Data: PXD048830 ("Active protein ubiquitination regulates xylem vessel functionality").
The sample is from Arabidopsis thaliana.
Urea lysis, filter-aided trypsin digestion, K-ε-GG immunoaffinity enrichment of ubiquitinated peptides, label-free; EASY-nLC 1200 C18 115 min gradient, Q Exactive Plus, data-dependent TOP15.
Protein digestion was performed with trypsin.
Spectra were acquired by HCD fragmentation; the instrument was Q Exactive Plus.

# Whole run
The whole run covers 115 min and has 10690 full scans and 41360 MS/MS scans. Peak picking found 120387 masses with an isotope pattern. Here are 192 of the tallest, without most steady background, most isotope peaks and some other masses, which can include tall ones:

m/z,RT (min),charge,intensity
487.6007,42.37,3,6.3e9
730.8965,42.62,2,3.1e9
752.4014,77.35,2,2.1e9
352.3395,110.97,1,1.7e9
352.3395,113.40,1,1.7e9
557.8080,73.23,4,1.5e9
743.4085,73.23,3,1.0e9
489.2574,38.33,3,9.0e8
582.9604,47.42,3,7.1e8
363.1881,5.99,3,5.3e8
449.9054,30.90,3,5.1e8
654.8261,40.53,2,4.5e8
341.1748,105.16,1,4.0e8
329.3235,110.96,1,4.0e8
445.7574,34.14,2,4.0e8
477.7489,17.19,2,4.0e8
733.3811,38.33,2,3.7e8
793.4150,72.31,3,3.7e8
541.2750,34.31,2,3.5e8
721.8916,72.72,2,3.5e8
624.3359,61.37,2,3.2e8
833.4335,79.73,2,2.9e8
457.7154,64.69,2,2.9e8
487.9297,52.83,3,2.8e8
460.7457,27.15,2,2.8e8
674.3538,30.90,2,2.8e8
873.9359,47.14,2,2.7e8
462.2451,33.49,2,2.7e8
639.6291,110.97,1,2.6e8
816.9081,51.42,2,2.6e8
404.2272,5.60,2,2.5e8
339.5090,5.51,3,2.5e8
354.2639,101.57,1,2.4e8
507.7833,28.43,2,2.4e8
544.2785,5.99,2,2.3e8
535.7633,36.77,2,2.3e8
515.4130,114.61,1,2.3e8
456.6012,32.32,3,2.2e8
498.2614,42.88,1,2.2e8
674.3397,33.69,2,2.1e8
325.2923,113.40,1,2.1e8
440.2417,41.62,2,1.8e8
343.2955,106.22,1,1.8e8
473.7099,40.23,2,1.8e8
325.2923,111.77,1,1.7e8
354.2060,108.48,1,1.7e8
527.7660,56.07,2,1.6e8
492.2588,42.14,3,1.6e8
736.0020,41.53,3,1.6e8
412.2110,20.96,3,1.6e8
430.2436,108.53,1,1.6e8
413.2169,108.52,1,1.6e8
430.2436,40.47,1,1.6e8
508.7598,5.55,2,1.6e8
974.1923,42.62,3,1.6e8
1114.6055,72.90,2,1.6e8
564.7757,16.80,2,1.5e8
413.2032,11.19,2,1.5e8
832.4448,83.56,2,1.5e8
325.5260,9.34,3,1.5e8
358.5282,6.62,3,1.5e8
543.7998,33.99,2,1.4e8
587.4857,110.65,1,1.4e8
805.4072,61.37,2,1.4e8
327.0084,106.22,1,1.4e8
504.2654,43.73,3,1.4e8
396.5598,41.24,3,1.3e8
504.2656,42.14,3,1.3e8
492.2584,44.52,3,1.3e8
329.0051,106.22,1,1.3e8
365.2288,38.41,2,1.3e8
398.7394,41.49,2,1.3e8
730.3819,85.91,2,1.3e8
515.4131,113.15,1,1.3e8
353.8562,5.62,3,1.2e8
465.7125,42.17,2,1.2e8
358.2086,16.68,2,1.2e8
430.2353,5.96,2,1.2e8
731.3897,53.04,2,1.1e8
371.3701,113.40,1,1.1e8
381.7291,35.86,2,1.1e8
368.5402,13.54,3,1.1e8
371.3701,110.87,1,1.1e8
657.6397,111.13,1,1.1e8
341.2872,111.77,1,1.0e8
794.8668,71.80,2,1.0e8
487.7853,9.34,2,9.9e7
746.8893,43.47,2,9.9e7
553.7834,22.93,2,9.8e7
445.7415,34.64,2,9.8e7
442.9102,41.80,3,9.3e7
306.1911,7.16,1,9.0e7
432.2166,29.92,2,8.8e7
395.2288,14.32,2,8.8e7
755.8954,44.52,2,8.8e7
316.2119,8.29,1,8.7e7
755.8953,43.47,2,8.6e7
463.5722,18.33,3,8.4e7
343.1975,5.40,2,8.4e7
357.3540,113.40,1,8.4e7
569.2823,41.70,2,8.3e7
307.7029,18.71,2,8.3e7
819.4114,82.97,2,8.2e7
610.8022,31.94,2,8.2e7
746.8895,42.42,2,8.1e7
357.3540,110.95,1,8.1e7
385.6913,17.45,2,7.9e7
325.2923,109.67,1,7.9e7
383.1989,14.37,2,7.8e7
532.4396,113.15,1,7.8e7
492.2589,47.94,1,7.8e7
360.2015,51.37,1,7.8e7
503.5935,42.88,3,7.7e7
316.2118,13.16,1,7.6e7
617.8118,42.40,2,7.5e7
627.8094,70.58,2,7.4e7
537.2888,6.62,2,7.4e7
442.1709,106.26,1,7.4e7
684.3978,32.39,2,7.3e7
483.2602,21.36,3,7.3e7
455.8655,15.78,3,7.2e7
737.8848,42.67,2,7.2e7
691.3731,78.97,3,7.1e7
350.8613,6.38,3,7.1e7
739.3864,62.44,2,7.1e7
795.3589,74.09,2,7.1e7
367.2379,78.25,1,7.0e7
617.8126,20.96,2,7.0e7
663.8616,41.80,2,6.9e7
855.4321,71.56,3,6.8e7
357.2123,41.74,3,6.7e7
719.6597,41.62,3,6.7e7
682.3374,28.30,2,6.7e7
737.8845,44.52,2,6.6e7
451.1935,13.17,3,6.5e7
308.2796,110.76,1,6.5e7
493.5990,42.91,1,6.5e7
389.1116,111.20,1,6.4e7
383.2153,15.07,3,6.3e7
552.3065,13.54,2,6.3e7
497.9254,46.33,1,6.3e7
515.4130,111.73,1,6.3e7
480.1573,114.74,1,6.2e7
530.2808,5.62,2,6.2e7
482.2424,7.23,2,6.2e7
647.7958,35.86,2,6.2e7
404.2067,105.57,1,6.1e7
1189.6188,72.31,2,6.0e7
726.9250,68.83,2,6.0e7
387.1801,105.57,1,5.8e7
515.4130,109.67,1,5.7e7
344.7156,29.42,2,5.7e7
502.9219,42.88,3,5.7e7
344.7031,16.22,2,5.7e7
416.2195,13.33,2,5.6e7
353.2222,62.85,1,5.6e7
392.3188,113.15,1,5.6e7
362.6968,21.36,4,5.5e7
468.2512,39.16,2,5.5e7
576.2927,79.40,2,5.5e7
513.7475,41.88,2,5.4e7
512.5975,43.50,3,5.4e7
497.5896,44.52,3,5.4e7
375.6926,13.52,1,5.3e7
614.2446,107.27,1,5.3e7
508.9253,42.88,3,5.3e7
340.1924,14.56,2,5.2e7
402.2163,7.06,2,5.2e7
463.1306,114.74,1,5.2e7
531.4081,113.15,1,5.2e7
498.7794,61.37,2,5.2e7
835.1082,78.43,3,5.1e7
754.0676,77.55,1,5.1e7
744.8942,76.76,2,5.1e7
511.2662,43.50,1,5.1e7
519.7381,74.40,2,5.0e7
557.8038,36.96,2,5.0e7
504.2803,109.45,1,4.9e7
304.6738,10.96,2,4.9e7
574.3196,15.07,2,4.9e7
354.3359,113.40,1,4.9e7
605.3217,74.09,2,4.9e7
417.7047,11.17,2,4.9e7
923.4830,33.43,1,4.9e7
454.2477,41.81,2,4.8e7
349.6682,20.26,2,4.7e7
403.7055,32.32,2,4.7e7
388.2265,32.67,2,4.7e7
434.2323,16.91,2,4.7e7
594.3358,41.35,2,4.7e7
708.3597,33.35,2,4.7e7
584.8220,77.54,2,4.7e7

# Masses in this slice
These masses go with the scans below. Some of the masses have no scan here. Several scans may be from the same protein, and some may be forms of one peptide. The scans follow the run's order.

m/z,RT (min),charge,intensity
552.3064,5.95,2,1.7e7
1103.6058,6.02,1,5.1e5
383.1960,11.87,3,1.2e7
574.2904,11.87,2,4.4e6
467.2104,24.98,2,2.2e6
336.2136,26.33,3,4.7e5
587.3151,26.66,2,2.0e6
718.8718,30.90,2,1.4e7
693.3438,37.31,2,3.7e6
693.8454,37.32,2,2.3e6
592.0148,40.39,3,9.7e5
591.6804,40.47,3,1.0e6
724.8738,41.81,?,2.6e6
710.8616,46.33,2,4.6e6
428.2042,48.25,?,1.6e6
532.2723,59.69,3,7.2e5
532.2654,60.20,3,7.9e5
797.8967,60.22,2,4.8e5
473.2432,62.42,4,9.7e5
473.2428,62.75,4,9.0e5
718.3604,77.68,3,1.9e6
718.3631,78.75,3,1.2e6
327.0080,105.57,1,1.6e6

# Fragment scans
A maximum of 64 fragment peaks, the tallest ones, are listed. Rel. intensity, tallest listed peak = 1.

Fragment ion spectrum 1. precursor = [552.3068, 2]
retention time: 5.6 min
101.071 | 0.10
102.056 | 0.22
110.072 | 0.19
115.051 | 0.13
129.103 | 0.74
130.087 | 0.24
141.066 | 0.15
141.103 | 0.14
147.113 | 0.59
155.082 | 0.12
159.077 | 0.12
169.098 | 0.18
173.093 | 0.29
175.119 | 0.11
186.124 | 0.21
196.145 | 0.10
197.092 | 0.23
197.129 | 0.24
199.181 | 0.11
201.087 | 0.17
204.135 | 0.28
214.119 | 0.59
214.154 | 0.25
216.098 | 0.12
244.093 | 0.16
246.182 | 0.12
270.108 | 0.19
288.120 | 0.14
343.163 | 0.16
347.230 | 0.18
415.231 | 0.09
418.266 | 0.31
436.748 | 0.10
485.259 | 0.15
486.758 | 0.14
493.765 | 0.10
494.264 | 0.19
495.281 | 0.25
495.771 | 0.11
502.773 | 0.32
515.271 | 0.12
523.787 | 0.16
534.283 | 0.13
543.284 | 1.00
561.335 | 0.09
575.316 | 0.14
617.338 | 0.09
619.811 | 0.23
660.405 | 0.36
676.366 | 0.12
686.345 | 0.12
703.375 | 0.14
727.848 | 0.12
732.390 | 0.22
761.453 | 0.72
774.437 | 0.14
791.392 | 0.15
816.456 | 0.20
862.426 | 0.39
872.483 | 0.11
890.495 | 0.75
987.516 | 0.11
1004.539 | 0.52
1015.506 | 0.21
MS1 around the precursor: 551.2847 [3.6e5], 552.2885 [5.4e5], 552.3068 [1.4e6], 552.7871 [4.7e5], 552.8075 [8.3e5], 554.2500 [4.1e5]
Best match: VNETK[GG]ATVK 0.99
Source protein: Large ribosomal subunit protein uL1z (RPL10AA, Q8VZB9) (or a close relative)
Interpreted peaks: y1 (147.113); y2 (246.182); y3 (347.230); y4 (418.266); y5 (660.405); y6 (761.453); y7 (890.495); y8 (1004.539); y8++ (502.773); b2 (214.119); b3 (343.163); b5 (686.345); y1-H2O (129.103); y1-NH3 (130.087); y7-H2O (872.483); y7-H2O++ (436.748); y8-NH3 (987.516); y8-H2O++ (493.765); y8-NH3++ (494.264); b2-NH3 (197.092); a2 (186.124); internal-AT-H2O (155.082); internal-AT (173.093); internal-NE-CO (216.098); internal-NE (244.093); internal-TK[GG]A (415.231); imm(E) (102.056)

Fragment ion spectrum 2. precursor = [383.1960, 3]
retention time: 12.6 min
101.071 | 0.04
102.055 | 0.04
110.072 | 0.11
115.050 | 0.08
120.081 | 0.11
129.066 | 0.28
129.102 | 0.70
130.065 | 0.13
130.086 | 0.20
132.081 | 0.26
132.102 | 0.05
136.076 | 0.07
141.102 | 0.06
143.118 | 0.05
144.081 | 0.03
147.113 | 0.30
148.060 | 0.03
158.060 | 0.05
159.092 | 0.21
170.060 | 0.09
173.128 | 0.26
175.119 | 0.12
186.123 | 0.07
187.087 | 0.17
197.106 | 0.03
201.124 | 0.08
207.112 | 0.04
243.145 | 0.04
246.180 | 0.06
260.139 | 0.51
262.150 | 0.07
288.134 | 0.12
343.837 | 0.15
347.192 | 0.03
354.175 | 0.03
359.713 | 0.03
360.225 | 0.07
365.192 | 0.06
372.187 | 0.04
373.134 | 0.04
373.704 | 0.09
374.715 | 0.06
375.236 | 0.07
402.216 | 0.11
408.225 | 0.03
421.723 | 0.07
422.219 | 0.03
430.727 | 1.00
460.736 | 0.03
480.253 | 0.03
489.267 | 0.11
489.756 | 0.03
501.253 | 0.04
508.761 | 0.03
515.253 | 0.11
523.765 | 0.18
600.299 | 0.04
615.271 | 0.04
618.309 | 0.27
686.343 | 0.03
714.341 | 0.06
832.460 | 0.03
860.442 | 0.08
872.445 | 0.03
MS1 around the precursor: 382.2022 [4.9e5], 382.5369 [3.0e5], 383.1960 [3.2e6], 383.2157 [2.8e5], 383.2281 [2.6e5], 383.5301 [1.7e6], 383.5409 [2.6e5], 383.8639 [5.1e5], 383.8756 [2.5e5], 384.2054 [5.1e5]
Best match: TWGGKEENVK 0.99
Source protein: Fructose-bisphosphate aldolase 1, chloroplastic (FBA1, Q9SJU4) (or a close relative)
Interpreted peaks: y1 (147.113); y2 (246.180); y3 (360.225); y4 (489.267); y5 (618.309); y6++ (373.704); y7++ (402.216); y8 (860.442); y8++ (430.727); y9++ (523.765); b2 (288.134); y1-H2O (129.102); y1-NH3 (130.086); y5-H2O (600.299); y6-NH3++ (365.192); y8-H2O++ (421.723); y9-NH3++ (515.253); a2 (260.139); internal-GG (115.050); internal-GK (186.123); internal-GGK (243.145); internal-GGKE (372.187); internal-EEN (373.134); imm(E) (102.055); imm(W) (159.092)

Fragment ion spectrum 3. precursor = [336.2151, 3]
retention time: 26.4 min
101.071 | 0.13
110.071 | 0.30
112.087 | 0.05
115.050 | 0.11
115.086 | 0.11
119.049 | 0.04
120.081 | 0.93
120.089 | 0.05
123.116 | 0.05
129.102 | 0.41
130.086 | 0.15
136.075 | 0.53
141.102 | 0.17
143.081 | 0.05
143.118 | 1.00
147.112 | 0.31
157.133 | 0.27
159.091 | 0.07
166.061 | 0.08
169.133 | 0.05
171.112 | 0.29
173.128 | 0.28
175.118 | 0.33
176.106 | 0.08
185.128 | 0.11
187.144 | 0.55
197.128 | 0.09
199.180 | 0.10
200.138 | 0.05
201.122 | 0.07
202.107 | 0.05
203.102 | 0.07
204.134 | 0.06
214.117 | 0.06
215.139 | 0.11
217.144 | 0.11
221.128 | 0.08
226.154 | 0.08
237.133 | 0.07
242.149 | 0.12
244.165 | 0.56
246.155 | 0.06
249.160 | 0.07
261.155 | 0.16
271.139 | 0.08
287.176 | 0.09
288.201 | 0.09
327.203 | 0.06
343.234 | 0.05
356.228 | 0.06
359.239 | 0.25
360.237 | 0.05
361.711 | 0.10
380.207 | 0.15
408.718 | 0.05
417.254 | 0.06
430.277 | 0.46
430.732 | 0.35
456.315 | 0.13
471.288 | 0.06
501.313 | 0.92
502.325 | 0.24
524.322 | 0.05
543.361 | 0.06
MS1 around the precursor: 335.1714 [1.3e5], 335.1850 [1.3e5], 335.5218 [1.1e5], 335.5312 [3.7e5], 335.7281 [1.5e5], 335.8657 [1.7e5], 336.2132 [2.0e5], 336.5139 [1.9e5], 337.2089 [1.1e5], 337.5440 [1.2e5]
Best match: unknown

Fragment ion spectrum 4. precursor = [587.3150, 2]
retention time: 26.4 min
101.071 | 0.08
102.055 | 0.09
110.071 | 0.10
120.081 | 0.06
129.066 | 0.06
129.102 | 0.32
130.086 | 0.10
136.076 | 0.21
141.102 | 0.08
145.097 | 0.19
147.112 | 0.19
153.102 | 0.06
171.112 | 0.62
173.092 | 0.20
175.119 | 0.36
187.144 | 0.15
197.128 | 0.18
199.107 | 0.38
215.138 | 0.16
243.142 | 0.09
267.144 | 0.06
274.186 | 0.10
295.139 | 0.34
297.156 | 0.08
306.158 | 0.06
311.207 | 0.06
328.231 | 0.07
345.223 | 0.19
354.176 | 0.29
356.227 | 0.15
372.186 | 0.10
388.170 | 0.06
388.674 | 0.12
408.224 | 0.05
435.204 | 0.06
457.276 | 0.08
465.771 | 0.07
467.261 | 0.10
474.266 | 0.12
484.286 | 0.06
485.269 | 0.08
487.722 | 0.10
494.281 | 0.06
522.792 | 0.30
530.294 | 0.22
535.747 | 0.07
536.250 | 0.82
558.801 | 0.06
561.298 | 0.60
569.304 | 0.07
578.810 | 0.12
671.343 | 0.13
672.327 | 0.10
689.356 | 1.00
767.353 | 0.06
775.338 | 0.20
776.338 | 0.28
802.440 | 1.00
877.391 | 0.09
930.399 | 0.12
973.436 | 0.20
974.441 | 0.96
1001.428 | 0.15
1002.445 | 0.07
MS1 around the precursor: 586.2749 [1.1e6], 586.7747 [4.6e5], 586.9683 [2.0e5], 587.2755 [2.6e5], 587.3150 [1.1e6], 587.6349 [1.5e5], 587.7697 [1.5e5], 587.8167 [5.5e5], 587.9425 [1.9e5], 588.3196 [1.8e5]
Best match: [Acetyl]-SK[GG]LQSEAVR 0.99
Source protein: Large ribosomal subunit protein uL1z (RPL10AA, Q8VZB9) (or a close relative)
Interpreted peaks: y1 (175.119); y2 (274.186); y3 (345.223); y4 (474.266); y5 (561.298); y6 (689.356); y7 (802.440); y8++ (522.792); b2 (372.186); b3 (485.269); y6-H2O (671.343); y6-NH3 (672.327); b2-H2O (354.176); b3-H2O (467.261); a1 (102.055); a3 (457.276); internal-K[GG]LQ (484.286); imm(Q) (101.071)

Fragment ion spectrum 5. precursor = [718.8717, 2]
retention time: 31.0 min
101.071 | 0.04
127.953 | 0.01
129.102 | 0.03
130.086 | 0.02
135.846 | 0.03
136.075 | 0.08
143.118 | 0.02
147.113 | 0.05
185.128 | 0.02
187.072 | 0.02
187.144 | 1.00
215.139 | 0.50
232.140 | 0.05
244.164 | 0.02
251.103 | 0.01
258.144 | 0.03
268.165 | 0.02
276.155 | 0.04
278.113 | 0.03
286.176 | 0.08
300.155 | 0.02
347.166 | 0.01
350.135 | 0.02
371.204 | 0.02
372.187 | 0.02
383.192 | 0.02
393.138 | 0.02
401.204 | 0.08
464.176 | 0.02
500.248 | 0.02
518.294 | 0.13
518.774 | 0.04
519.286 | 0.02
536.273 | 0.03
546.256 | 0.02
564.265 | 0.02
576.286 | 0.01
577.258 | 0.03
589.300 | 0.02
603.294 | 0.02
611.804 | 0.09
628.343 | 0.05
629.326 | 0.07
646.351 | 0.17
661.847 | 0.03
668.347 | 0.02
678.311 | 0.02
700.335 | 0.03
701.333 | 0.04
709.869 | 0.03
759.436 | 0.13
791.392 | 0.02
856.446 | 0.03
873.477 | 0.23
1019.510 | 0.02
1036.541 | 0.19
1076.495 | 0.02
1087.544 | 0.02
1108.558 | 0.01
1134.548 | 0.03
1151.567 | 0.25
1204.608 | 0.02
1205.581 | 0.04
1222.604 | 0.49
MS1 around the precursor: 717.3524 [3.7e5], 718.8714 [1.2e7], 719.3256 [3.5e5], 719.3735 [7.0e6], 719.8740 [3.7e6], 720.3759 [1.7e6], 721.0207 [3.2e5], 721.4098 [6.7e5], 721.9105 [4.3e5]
Best match: none found

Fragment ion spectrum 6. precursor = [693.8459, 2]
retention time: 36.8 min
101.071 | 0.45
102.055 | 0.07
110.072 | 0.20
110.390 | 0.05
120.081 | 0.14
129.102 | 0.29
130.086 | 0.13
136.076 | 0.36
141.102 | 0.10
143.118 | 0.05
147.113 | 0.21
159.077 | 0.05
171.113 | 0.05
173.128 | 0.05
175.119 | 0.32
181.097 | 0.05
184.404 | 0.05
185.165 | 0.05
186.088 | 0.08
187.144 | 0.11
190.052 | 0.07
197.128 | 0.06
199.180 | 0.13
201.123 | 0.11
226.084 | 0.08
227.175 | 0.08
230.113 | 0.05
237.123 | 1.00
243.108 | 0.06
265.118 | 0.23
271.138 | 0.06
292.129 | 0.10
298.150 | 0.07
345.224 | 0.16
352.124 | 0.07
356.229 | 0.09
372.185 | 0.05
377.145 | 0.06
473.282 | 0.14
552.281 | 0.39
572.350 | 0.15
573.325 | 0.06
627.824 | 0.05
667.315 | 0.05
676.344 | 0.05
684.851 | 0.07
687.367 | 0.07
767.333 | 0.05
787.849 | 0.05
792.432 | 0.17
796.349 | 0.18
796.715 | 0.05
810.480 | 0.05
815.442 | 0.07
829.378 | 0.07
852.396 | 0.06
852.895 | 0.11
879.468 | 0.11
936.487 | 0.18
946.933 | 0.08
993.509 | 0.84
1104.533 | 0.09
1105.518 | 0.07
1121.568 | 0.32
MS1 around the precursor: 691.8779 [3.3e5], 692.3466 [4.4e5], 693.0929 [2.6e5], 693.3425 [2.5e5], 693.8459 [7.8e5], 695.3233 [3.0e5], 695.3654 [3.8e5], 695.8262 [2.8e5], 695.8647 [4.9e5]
Best match: TYQGGSGYVQGIR at M+1 0.99
Source protein: endo-polygalacturonase (At1g23460, F4I672)
Interpreted peaks: y1 (175.119); y3 (345.224); y4 (473.282); y5 (572.350); y7 (792.432); y8 (879.468); y9 (936.487); y10 (993.509); y11 (1121.568); b2 (265.118); y11-NH3 (1104.533); y11-H2O++ (552.281); a2 (237.123); internal-GI-CO (143.118); internal-GI (171.113); internal-QG (186.088); internal-QGG (243.108); internal-YQ (292.129); imm(Q) (101.071); imm(Y) (136.076)

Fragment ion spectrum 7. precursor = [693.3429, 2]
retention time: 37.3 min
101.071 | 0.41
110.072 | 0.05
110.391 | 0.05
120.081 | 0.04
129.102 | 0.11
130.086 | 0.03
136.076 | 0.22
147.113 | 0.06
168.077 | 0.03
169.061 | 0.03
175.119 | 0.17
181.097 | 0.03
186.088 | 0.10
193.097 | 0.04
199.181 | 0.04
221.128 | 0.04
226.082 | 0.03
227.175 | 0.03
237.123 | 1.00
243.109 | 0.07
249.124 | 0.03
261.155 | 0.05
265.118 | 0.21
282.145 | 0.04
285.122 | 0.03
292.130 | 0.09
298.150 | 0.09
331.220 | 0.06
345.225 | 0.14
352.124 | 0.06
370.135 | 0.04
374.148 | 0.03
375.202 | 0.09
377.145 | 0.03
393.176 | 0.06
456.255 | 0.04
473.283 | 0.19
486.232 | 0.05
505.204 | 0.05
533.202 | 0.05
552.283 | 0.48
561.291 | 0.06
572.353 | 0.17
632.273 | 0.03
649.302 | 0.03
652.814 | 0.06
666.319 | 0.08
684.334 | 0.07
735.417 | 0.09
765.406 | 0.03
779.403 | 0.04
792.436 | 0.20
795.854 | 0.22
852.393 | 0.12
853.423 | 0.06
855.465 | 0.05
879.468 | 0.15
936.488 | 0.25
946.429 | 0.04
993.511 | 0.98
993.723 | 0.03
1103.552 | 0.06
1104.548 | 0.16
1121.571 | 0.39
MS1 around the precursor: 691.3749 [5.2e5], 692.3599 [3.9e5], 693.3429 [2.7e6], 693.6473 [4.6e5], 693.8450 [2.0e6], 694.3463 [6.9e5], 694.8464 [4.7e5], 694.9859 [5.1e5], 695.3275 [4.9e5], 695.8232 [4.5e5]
Best match: TYQGGSGYVQGIR 0.99
Source protein: endo-polygalacturonase (At1g23460, F4I672)
Interpreted peaks: y1 (175.119); y3 (345.225); y4 (473.283); y5 (572.353); y6 (735.417); y7 (792.436); y8 (879.468); y9 (936.488); y10 (993.511); y11 (1121.571); y11++ (561.291); b2 (265.118); b3 (393.176); y4-NH3 (456.255); y11-H2O (1103.552); y11-NH3 (1104.548); y11-H2O++ (552.283); a2 (237.123); parent-H2O++ (684.334); internal-QG (186.088); internal-QGG (243.109); internal-YQ (292.130); imm(Q) (101.071); imm(Y) (136.076)

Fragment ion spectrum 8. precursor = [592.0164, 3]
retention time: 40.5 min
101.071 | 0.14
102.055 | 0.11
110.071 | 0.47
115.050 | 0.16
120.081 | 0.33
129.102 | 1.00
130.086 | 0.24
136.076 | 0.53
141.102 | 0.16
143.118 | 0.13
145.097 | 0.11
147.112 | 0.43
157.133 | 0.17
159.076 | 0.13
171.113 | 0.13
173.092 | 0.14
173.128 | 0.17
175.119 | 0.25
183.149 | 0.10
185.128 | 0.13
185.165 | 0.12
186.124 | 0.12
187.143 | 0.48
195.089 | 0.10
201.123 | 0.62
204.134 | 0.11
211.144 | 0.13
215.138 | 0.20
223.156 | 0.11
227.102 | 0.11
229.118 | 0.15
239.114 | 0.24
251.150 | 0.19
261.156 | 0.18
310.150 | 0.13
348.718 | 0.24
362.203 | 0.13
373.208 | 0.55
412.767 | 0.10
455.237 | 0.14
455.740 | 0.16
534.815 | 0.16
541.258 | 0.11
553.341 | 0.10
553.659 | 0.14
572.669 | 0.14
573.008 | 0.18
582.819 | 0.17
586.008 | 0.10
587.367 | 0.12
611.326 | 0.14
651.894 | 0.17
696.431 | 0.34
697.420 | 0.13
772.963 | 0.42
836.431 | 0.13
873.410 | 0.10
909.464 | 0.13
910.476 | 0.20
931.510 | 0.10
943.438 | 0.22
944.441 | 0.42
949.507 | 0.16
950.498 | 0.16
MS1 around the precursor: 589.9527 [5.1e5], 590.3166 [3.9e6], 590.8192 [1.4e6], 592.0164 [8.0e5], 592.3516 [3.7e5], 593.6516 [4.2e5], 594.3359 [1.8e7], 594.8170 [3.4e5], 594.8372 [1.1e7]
Best match: DLK[GG]EHVIKPIIPEK at M+1 0.99
Source protein: S-adenosylmethionine synthase 2 (SAM2, P17562)
Interpreted peaks: y1 (147.112); y3 (373.208); y6 (696.431); y6++ (348.718); y7++ (412.767); y10++ (587.367); y11++ (651.894); y12++ (772.963); y13+++ (553.341); b2 (229.118); b6 (836.431); b7 (949.507); y1-H2O (129.102); y1-NH3 (130.086); b7-H2O (931.510); a2 (201.123); parent-NH3+++ (586.008); imm(E) (102.055); imm(H) (110.071)

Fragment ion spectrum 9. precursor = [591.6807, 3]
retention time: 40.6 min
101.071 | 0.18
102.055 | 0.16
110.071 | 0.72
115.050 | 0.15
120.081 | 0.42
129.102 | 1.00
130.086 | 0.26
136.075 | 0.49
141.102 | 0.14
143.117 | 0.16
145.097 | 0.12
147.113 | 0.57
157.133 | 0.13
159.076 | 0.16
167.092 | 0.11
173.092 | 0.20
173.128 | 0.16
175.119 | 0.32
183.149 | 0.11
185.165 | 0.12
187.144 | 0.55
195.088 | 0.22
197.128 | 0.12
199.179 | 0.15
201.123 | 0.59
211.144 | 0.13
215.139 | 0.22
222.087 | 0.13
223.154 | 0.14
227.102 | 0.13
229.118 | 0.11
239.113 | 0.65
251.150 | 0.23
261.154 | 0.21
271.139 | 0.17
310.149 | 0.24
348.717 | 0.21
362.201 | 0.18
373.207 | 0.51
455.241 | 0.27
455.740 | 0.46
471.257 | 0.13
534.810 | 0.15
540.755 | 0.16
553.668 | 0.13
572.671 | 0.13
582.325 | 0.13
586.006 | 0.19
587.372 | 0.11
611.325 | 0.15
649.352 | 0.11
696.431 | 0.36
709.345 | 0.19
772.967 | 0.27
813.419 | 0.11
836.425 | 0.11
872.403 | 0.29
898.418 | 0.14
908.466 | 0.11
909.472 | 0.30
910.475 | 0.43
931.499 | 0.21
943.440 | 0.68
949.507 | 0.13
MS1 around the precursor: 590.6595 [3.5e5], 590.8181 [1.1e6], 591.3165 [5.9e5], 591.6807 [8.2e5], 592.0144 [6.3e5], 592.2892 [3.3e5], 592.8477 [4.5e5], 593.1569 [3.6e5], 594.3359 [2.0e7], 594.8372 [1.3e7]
Best match: DLK[GG]EHVIKPIIPEK 0.99
Source protein: S-adenosylmethionine synthase 2 (SAM2, P17562)
Interpreted peaks: y1 (147.113); y3 (373.207); y6 (696.431); y6++ (348.717); y10++ (587.372); y12++ (772.967); b2 (229.118); b3 (471.257); b6 (836.425); b7 (949.507); y1-H2O (129.102); y1-NH3 (130.086); b7-H2O (931.499); a2 (201.123); parent-NH3+++ (586.006); imm(E) (102.055); imm(H) (110.071)

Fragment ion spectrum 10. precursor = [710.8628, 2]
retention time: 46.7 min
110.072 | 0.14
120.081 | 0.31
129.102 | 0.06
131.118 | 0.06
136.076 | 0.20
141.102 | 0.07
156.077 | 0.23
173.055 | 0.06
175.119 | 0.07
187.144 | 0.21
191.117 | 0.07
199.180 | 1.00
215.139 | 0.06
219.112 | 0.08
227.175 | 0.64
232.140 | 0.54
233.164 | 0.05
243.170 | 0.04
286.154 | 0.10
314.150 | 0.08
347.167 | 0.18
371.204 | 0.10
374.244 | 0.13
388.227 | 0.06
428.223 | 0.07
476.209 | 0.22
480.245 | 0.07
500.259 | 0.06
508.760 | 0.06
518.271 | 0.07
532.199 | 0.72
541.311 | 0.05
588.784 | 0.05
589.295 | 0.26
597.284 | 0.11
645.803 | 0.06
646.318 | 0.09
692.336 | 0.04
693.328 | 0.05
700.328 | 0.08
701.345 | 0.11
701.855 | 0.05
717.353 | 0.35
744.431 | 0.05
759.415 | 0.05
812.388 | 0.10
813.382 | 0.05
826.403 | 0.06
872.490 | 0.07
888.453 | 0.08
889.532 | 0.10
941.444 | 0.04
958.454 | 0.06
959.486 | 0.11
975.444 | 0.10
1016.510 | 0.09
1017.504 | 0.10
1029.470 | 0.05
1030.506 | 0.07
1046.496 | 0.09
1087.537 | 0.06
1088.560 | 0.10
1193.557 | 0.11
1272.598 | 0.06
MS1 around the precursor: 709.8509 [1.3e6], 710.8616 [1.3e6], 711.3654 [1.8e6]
Best match: none found

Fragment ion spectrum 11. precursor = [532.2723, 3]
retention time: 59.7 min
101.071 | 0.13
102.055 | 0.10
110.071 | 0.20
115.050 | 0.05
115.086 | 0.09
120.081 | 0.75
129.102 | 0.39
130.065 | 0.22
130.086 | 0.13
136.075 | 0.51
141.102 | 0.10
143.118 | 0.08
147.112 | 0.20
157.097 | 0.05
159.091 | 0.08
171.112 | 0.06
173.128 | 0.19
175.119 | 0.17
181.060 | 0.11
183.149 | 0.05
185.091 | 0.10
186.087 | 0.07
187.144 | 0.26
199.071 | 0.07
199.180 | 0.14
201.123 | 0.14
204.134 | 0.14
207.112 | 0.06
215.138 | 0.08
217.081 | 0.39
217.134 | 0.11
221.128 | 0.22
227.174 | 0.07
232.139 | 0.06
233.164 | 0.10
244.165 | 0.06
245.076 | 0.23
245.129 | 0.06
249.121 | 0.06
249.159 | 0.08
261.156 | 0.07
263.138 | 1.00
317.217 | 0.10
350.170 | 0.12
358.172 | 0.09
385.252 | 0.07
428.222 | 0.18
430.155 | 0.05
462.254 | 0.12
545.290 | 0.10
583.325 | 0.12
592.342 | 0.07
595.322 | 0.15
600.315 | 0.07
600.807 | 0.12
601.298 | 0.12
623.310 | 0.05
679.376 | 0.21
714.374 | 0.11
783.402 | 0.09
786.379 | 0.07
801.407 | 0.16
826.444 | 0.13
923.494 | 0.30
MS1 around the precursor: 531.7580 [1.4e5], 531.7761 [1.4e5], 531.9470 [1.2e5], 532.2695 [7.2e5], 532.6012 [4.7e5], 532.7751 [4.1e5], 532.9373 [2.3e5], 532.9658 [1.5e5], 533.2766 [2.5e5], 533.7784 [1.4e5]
Best match: DEGQK[GG]PFSFQIGK 0.90
Source protein: Peptidyl-prolyl cis-trans isomerase FKBP12 (FKBP12, Q8LGG0)
Interpreted peaks: y1 (147.112); y2 (204.134); y3 (317.217); y5 (592.342); y6 (679.376); y7 (826.444); y8 (923.494); y8++ (462.254); y9++ (583.325); b2 (245.076); b4 (430.155); y1-H2O (129.102); y1-NH3 (130.086); a2 (217.081); internal-GQK[GG] (428.222); imm(Q) (101.071); imm(E) (102.055); imm(F) (120.081)

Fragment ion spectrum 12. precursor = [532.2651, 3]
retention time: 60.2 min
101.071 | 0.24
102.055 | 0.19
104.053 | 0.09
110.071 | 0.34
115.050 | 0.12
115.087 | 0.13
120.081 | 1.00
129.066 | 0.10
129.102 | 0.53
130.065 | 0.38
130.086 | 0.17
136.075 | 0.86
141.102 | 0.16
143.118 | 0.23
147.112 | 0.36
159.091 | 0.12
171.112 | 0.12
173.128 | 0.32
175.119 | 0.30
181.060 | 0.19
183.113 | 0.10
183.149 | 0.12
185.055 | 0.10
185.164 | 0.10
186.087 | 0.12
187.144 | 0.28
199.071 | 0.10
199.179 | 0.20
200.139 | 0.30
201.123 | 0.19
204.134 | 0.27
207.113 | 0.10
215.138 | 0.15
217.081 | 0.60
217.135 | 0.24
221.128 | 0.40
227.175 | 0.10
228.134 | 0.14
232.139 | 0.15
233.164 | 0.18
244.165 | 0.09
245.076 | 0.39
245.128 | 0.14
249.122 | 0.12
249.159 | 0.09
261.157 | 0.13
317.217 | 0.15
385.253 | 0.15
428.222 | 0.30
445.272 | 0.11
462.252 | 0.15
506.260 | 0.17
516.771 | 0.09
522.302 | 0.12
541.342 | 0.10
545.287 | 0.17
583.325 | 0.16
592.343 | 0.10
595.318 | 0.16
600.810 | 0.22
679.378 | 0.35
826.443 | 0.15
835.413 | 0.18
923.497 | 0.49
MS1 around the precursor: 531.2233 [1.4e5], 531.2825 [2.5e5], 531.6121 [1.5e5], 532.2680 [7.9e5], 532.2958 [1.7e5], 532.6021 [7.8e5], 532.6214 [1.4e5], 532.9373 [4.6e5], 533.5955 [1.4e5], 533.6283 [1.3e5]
The same precursor as scan 11. The peaks in common include scan 11's y2, y3, y5, y6, y7, y8, y8++ and y9++.
Best match: DEGQK[GG]PFSFQIGK 0.99
Source protein: Peptidyl-prolyl cis-trans isomerase FKBP12 (FKBP12, Q8LGG0)
Interpreted peaks: y1 (147.112); y2 (204.134); y3 (317.217); y4 (445.272); y5 (592.343); y6 (679.378); y7 (826.443); y8 (923.497); y8++ (462.252); y9++ (583.325); b2 (245.076); y1-H2O (129.102); y1-NH3 (130.086); a2 (217.081); internal-GQK[GG] (428.222); imm(Q) (101.071); imm(E) (102.055); imm(F) (120.081)

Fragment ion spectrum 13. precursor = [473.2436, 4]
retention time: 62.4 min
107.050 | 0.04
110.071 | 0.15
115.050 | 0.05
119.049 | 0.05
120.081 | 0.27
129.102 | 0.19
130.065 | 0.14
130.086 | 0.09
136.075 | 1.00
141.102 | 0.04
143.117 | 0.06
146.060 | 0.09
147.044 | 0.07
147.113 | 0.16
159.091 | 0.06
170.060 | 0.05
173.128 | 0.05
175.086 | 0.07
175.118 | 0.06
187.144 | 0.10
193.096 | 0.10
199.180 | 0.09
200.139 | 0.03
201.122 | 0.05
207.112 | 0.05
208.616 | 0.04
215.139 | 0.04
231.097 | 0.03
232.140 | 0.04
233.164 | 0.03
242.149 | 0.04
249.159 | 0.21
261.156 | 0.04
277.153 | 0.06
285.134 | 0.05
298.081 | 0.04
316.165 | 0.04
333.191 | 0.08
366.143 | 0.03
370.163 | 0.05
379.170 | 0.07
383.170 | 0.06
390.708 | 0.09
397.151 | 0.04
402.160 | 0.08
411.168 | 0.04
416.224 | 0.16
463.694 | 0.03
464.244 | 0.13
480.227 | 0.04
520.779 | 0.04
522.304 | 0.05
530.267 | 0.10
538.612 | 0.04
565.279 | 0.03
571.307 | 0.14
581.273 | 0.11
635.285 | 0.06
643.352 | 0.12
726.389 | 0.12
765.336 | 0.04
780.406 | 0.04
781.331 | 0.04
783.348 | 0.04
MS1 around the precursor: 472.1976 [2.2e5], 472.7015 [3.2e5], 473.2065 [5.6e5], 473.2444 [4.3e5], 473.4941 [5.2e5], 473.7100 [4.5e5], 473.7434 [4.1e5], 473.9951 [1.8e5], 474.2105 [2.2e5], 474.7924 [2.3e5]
Best match: YLDDK[GG]TIFHLNPSGR 0.99
Source protein: S-adenosylmethionine synthase 2 (SAM2, P17562)
Interpreted peaks: y1 (175.118); y2 (232.140); y4 (416.224); y4++ (208.616); y5 (530.267); y6 (643.352); y7 (780.406); y7++ (390.708); y8++ (464.244); y9++ (520.779); y10++ (571.307); b2 (277.153); a2 (249.159); internal-TI-CO (187.144); internal-TI (215.139); internal-FH (285.134); imm(H) (110.071); imm(F) (120.081); imm(Y) (136.075)

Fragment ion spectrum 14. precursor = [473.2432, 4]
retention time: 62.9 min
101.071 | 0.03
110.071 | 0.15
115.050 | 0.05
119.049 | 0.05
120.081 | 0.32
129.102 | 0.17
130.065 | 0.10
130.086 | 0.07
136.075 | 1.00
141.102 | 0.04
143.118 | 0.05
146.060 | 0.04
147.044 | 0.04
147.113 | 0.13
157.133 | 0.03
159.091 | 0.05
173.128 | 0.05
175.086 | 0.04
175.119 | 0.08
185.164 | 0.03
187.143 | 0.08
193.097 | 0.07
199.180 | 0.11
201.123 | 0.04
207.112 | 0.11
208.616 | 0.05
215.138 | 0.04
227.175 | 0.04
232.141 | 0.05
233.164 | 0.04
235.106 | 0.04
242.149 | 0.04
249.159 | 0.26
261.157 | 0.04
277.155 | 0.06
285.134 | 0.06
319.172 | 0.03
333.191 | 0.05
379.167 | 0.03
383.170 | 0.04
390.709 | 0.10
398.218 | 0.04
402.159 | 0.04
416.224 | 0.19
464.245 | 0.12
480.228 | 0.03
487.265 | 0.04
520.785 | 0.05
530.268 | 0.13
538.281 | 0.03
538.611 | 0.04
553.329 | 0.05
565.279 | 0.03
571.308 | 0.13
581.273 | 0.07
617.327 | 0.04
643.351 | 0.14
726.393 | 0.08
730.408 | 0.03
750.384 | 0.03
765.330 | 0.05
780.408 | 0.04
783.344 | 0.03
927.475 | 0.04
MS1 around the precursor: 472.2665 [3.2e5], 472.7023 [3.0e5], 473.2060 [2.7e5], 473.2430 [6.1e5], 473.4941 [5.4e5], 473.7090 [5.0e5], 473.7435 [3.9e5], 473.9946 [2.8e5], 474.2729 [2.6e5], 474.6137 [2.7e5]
Same precursor as scan 13. The peaks in common include scan 13's y4++, y5, y6, y7, y7++, y8++, y9++ and y10++.
Best match: YLDDK[GG]TIFHLNPSGR 0.99
Source protein: S-adenosylmethionine synthase 2 (SAM2, P17562)
Interpreted peaks: y1 (175.119); y2 (232.141); y3 (319.172); y4 (416.224); y4++ (208.616); y5 (530.268); y6 (643.351); y7 (780.408); y7++ (390.709); y8 (927.475); y8++ (464.245); y9++ (520.785); y10++ (571.308); y13+++ (538.611); b2 (277.155); y4-H2O (398.218); a2 (249.159); internal-TI-CO (187.143); internal-TI (215.138); internal-IF-CO (233.164); internal-IF (261.157); internal-FH (285.134); imm(H) (110.071); imm(F) (120.081); imm(Y) (136.075)

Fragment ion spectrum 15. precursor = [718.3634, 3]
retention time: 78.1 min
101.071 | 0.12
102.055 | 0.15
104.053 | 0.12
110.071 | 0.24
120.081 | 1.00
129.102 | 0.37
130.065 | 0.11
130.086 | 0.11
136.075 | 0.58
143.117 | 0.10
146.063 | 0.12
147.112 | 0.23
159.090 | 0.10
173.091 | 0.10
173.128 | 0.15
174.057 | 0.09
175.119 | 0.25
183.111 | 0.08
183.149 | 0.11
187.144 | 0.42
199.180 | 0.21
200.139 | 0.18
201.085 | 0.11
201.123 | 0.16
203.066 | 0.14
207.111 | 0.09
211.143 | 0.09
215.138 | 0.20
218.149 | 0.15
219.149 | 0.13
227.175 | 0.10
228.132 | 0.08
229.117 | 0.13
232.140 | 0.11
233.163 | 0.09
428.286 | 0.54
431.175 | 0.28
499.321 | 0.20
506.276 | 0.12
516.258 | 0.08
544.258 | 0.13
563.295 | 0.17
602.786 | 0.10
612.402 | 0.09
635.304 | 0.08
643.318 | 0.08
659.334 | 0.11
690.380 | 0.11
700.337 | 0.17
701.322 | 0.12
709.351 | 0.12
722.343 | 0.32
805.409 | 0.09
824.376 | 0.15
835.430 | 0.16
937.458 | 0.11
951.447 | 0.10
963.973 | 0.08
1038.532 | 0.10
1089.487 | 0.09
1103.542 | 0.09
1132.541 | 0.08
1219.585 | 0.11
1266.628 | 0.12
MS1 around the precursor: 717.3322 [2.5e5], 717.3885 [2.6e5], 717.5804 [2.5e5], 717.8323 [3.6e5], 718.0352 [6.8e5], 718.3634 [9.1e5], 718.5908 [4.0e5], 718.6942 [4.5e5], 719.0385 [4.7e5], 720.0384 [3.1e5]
Best match: RPAK[GG]FTMEELISEFPSR at M+1 0.60
Source protein: Nitrate reductase [NADH] 1 (NIA1, P11832), if the peptide is right
Interpreted peaks: y1 (175.119); y4 (506.276); y5 (635.304); y6 (722.343); y7 (835.430); b9++ (602.786); b10++ (659.334); b15-NH3++ (937.458); imm(E) (102.055); imm(M) (104.053); imm(F) (120.081)

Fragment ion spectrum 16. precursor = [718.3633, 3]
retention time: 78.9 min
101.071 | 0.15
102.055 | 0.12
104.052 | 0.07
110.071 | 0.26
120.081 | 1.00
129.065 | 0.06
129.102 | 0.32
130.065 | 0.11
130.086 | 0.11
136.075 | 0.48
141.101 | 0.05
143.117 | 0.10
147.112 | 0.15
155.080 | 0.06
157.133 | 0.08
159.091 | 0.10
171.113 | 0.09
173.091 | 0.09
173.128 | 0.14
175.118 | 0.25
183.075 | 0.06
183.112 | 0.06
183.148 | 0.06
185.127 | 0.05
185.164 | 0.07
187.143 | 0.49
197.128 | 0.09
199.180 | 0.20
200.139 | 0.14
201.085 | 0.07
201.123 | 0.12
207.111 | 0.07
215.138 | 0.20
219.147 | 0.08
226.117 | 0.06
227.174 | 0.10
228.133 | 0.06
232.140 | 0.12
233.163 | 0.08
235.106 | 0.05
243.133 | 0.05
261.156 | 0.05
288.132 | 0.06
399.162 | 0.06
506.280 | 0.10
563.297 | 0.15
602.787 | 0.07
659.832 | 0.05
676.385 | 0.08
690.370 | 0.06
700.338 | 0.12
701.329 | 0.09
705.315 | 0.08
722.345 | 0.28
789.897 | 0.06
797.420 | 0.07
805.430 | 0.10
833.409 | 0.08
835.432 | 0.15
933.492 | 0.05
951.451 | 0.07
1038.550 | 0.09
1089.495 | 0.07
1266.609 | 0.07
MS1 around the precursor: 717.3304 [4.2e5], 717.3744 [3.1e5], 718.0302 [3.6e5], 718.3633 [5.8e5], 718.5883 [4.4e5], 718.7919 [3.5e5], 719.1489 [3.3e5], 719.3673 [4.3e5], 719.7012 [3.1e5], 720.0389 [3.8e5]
Best match: RPAK[GG]FTMEELISEFPSR at M+1 0.55
Source protein: Nitrate reductase [NADH] 1 (NIA1, P11832), if the peptide is right
Interpreted peaks: y1 (175.118); y4 (506.280); y6 (722.345); y7 (835.432); b9++ (602.787); y6-NH3 (705.315); imm(E) (102.055); imm(M) (104.052); imm(F) (120.081)

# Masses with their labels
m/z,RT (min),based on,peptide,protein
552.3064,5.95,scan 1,VNETK[GG]ATVK,RPL10AA (or a close relative)
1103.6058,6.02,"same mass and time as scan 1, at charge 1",VNETK[GG]ATVK,RPL10AA (or a close relative)
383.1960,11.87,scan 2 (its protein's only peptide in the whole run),TWGGKEENVK,FBA1 (or a close relative) (rests on one peptide)
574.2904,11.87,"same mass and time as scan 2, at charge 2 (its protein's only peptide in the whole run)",TWGGKEENVK,FBA1 (or a close relative) (rests on one peptide)
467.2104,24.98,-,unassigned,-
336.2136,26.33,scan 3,unassigned,-
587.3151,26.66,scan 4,[Acetyl]-SK[GG]LQSEAVR,RPL10AA (or a close relative)
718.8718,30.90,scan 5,unassigned,-
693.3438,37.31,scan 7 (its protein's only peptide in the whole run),TYQGGSGYVQGIR,endo-polygalacturonase (F4I672) (rests on one peptide)
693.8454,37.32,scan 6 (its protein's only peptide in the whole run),TYQGGSGYVQGIR at M+1,endo-polygalacturonase (F4I672) (rests on one peptide)
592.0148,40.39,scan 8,DLK[GG]EHVIKPIIPEK at M+1,SAM2
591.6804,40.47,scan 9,DLK[GG]EHVIKPIIPEK,SAM2
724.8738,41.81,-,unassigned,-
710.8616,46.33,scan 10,unassigned,-
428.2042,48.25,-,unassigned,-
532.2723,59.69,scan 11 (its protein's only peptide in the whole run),DEGQK[GG]PFSFQIGK,FKBP12 (rests on one peptide)
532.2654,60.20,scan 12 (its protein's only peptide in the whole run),DEGQK[GG]PFSFQIGK,FKBP12 (rests on one peptide)
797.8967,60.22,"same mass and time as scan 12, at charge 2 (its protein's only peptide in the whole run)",DEGQK[GG]PFSFQIGK,FKBP12 (rests on one peptide)
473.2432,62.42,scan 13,YLDDK[GG]TIFHLNPSGR,SAM2
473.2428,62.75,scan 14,YLDDK[GG]TIFHLNPSGR,SAM2
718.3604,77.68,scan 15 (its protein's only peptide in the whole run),RPAK[GG]FTMEELISEFPSR at M+1 (uncertain),"NIA1, if the peptide is right (rests on one peptide)"
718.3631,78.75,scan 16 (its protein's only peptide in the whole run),RPAK[GG]FTMEELISEFPSR at M+1 (uncertain),"NIA1, if the peptide is right (rests on one peptide)"
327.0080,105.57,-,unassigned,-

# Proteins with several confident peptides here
- Scans 1 and 4: 2 peptides of Large ribosomal subunit protein uL1z (RPL10AA, Q8VZB9). These scans cover residues 2-10 and 147-155 of its 216 residues. Each could also come from a close relative.
- Scans 8, 9, 13 and 14: 2 peptides of S-adenosylmethionine synthase 2 (SAM2, P17562). These scans cover residues 209-237 of its 393 residues.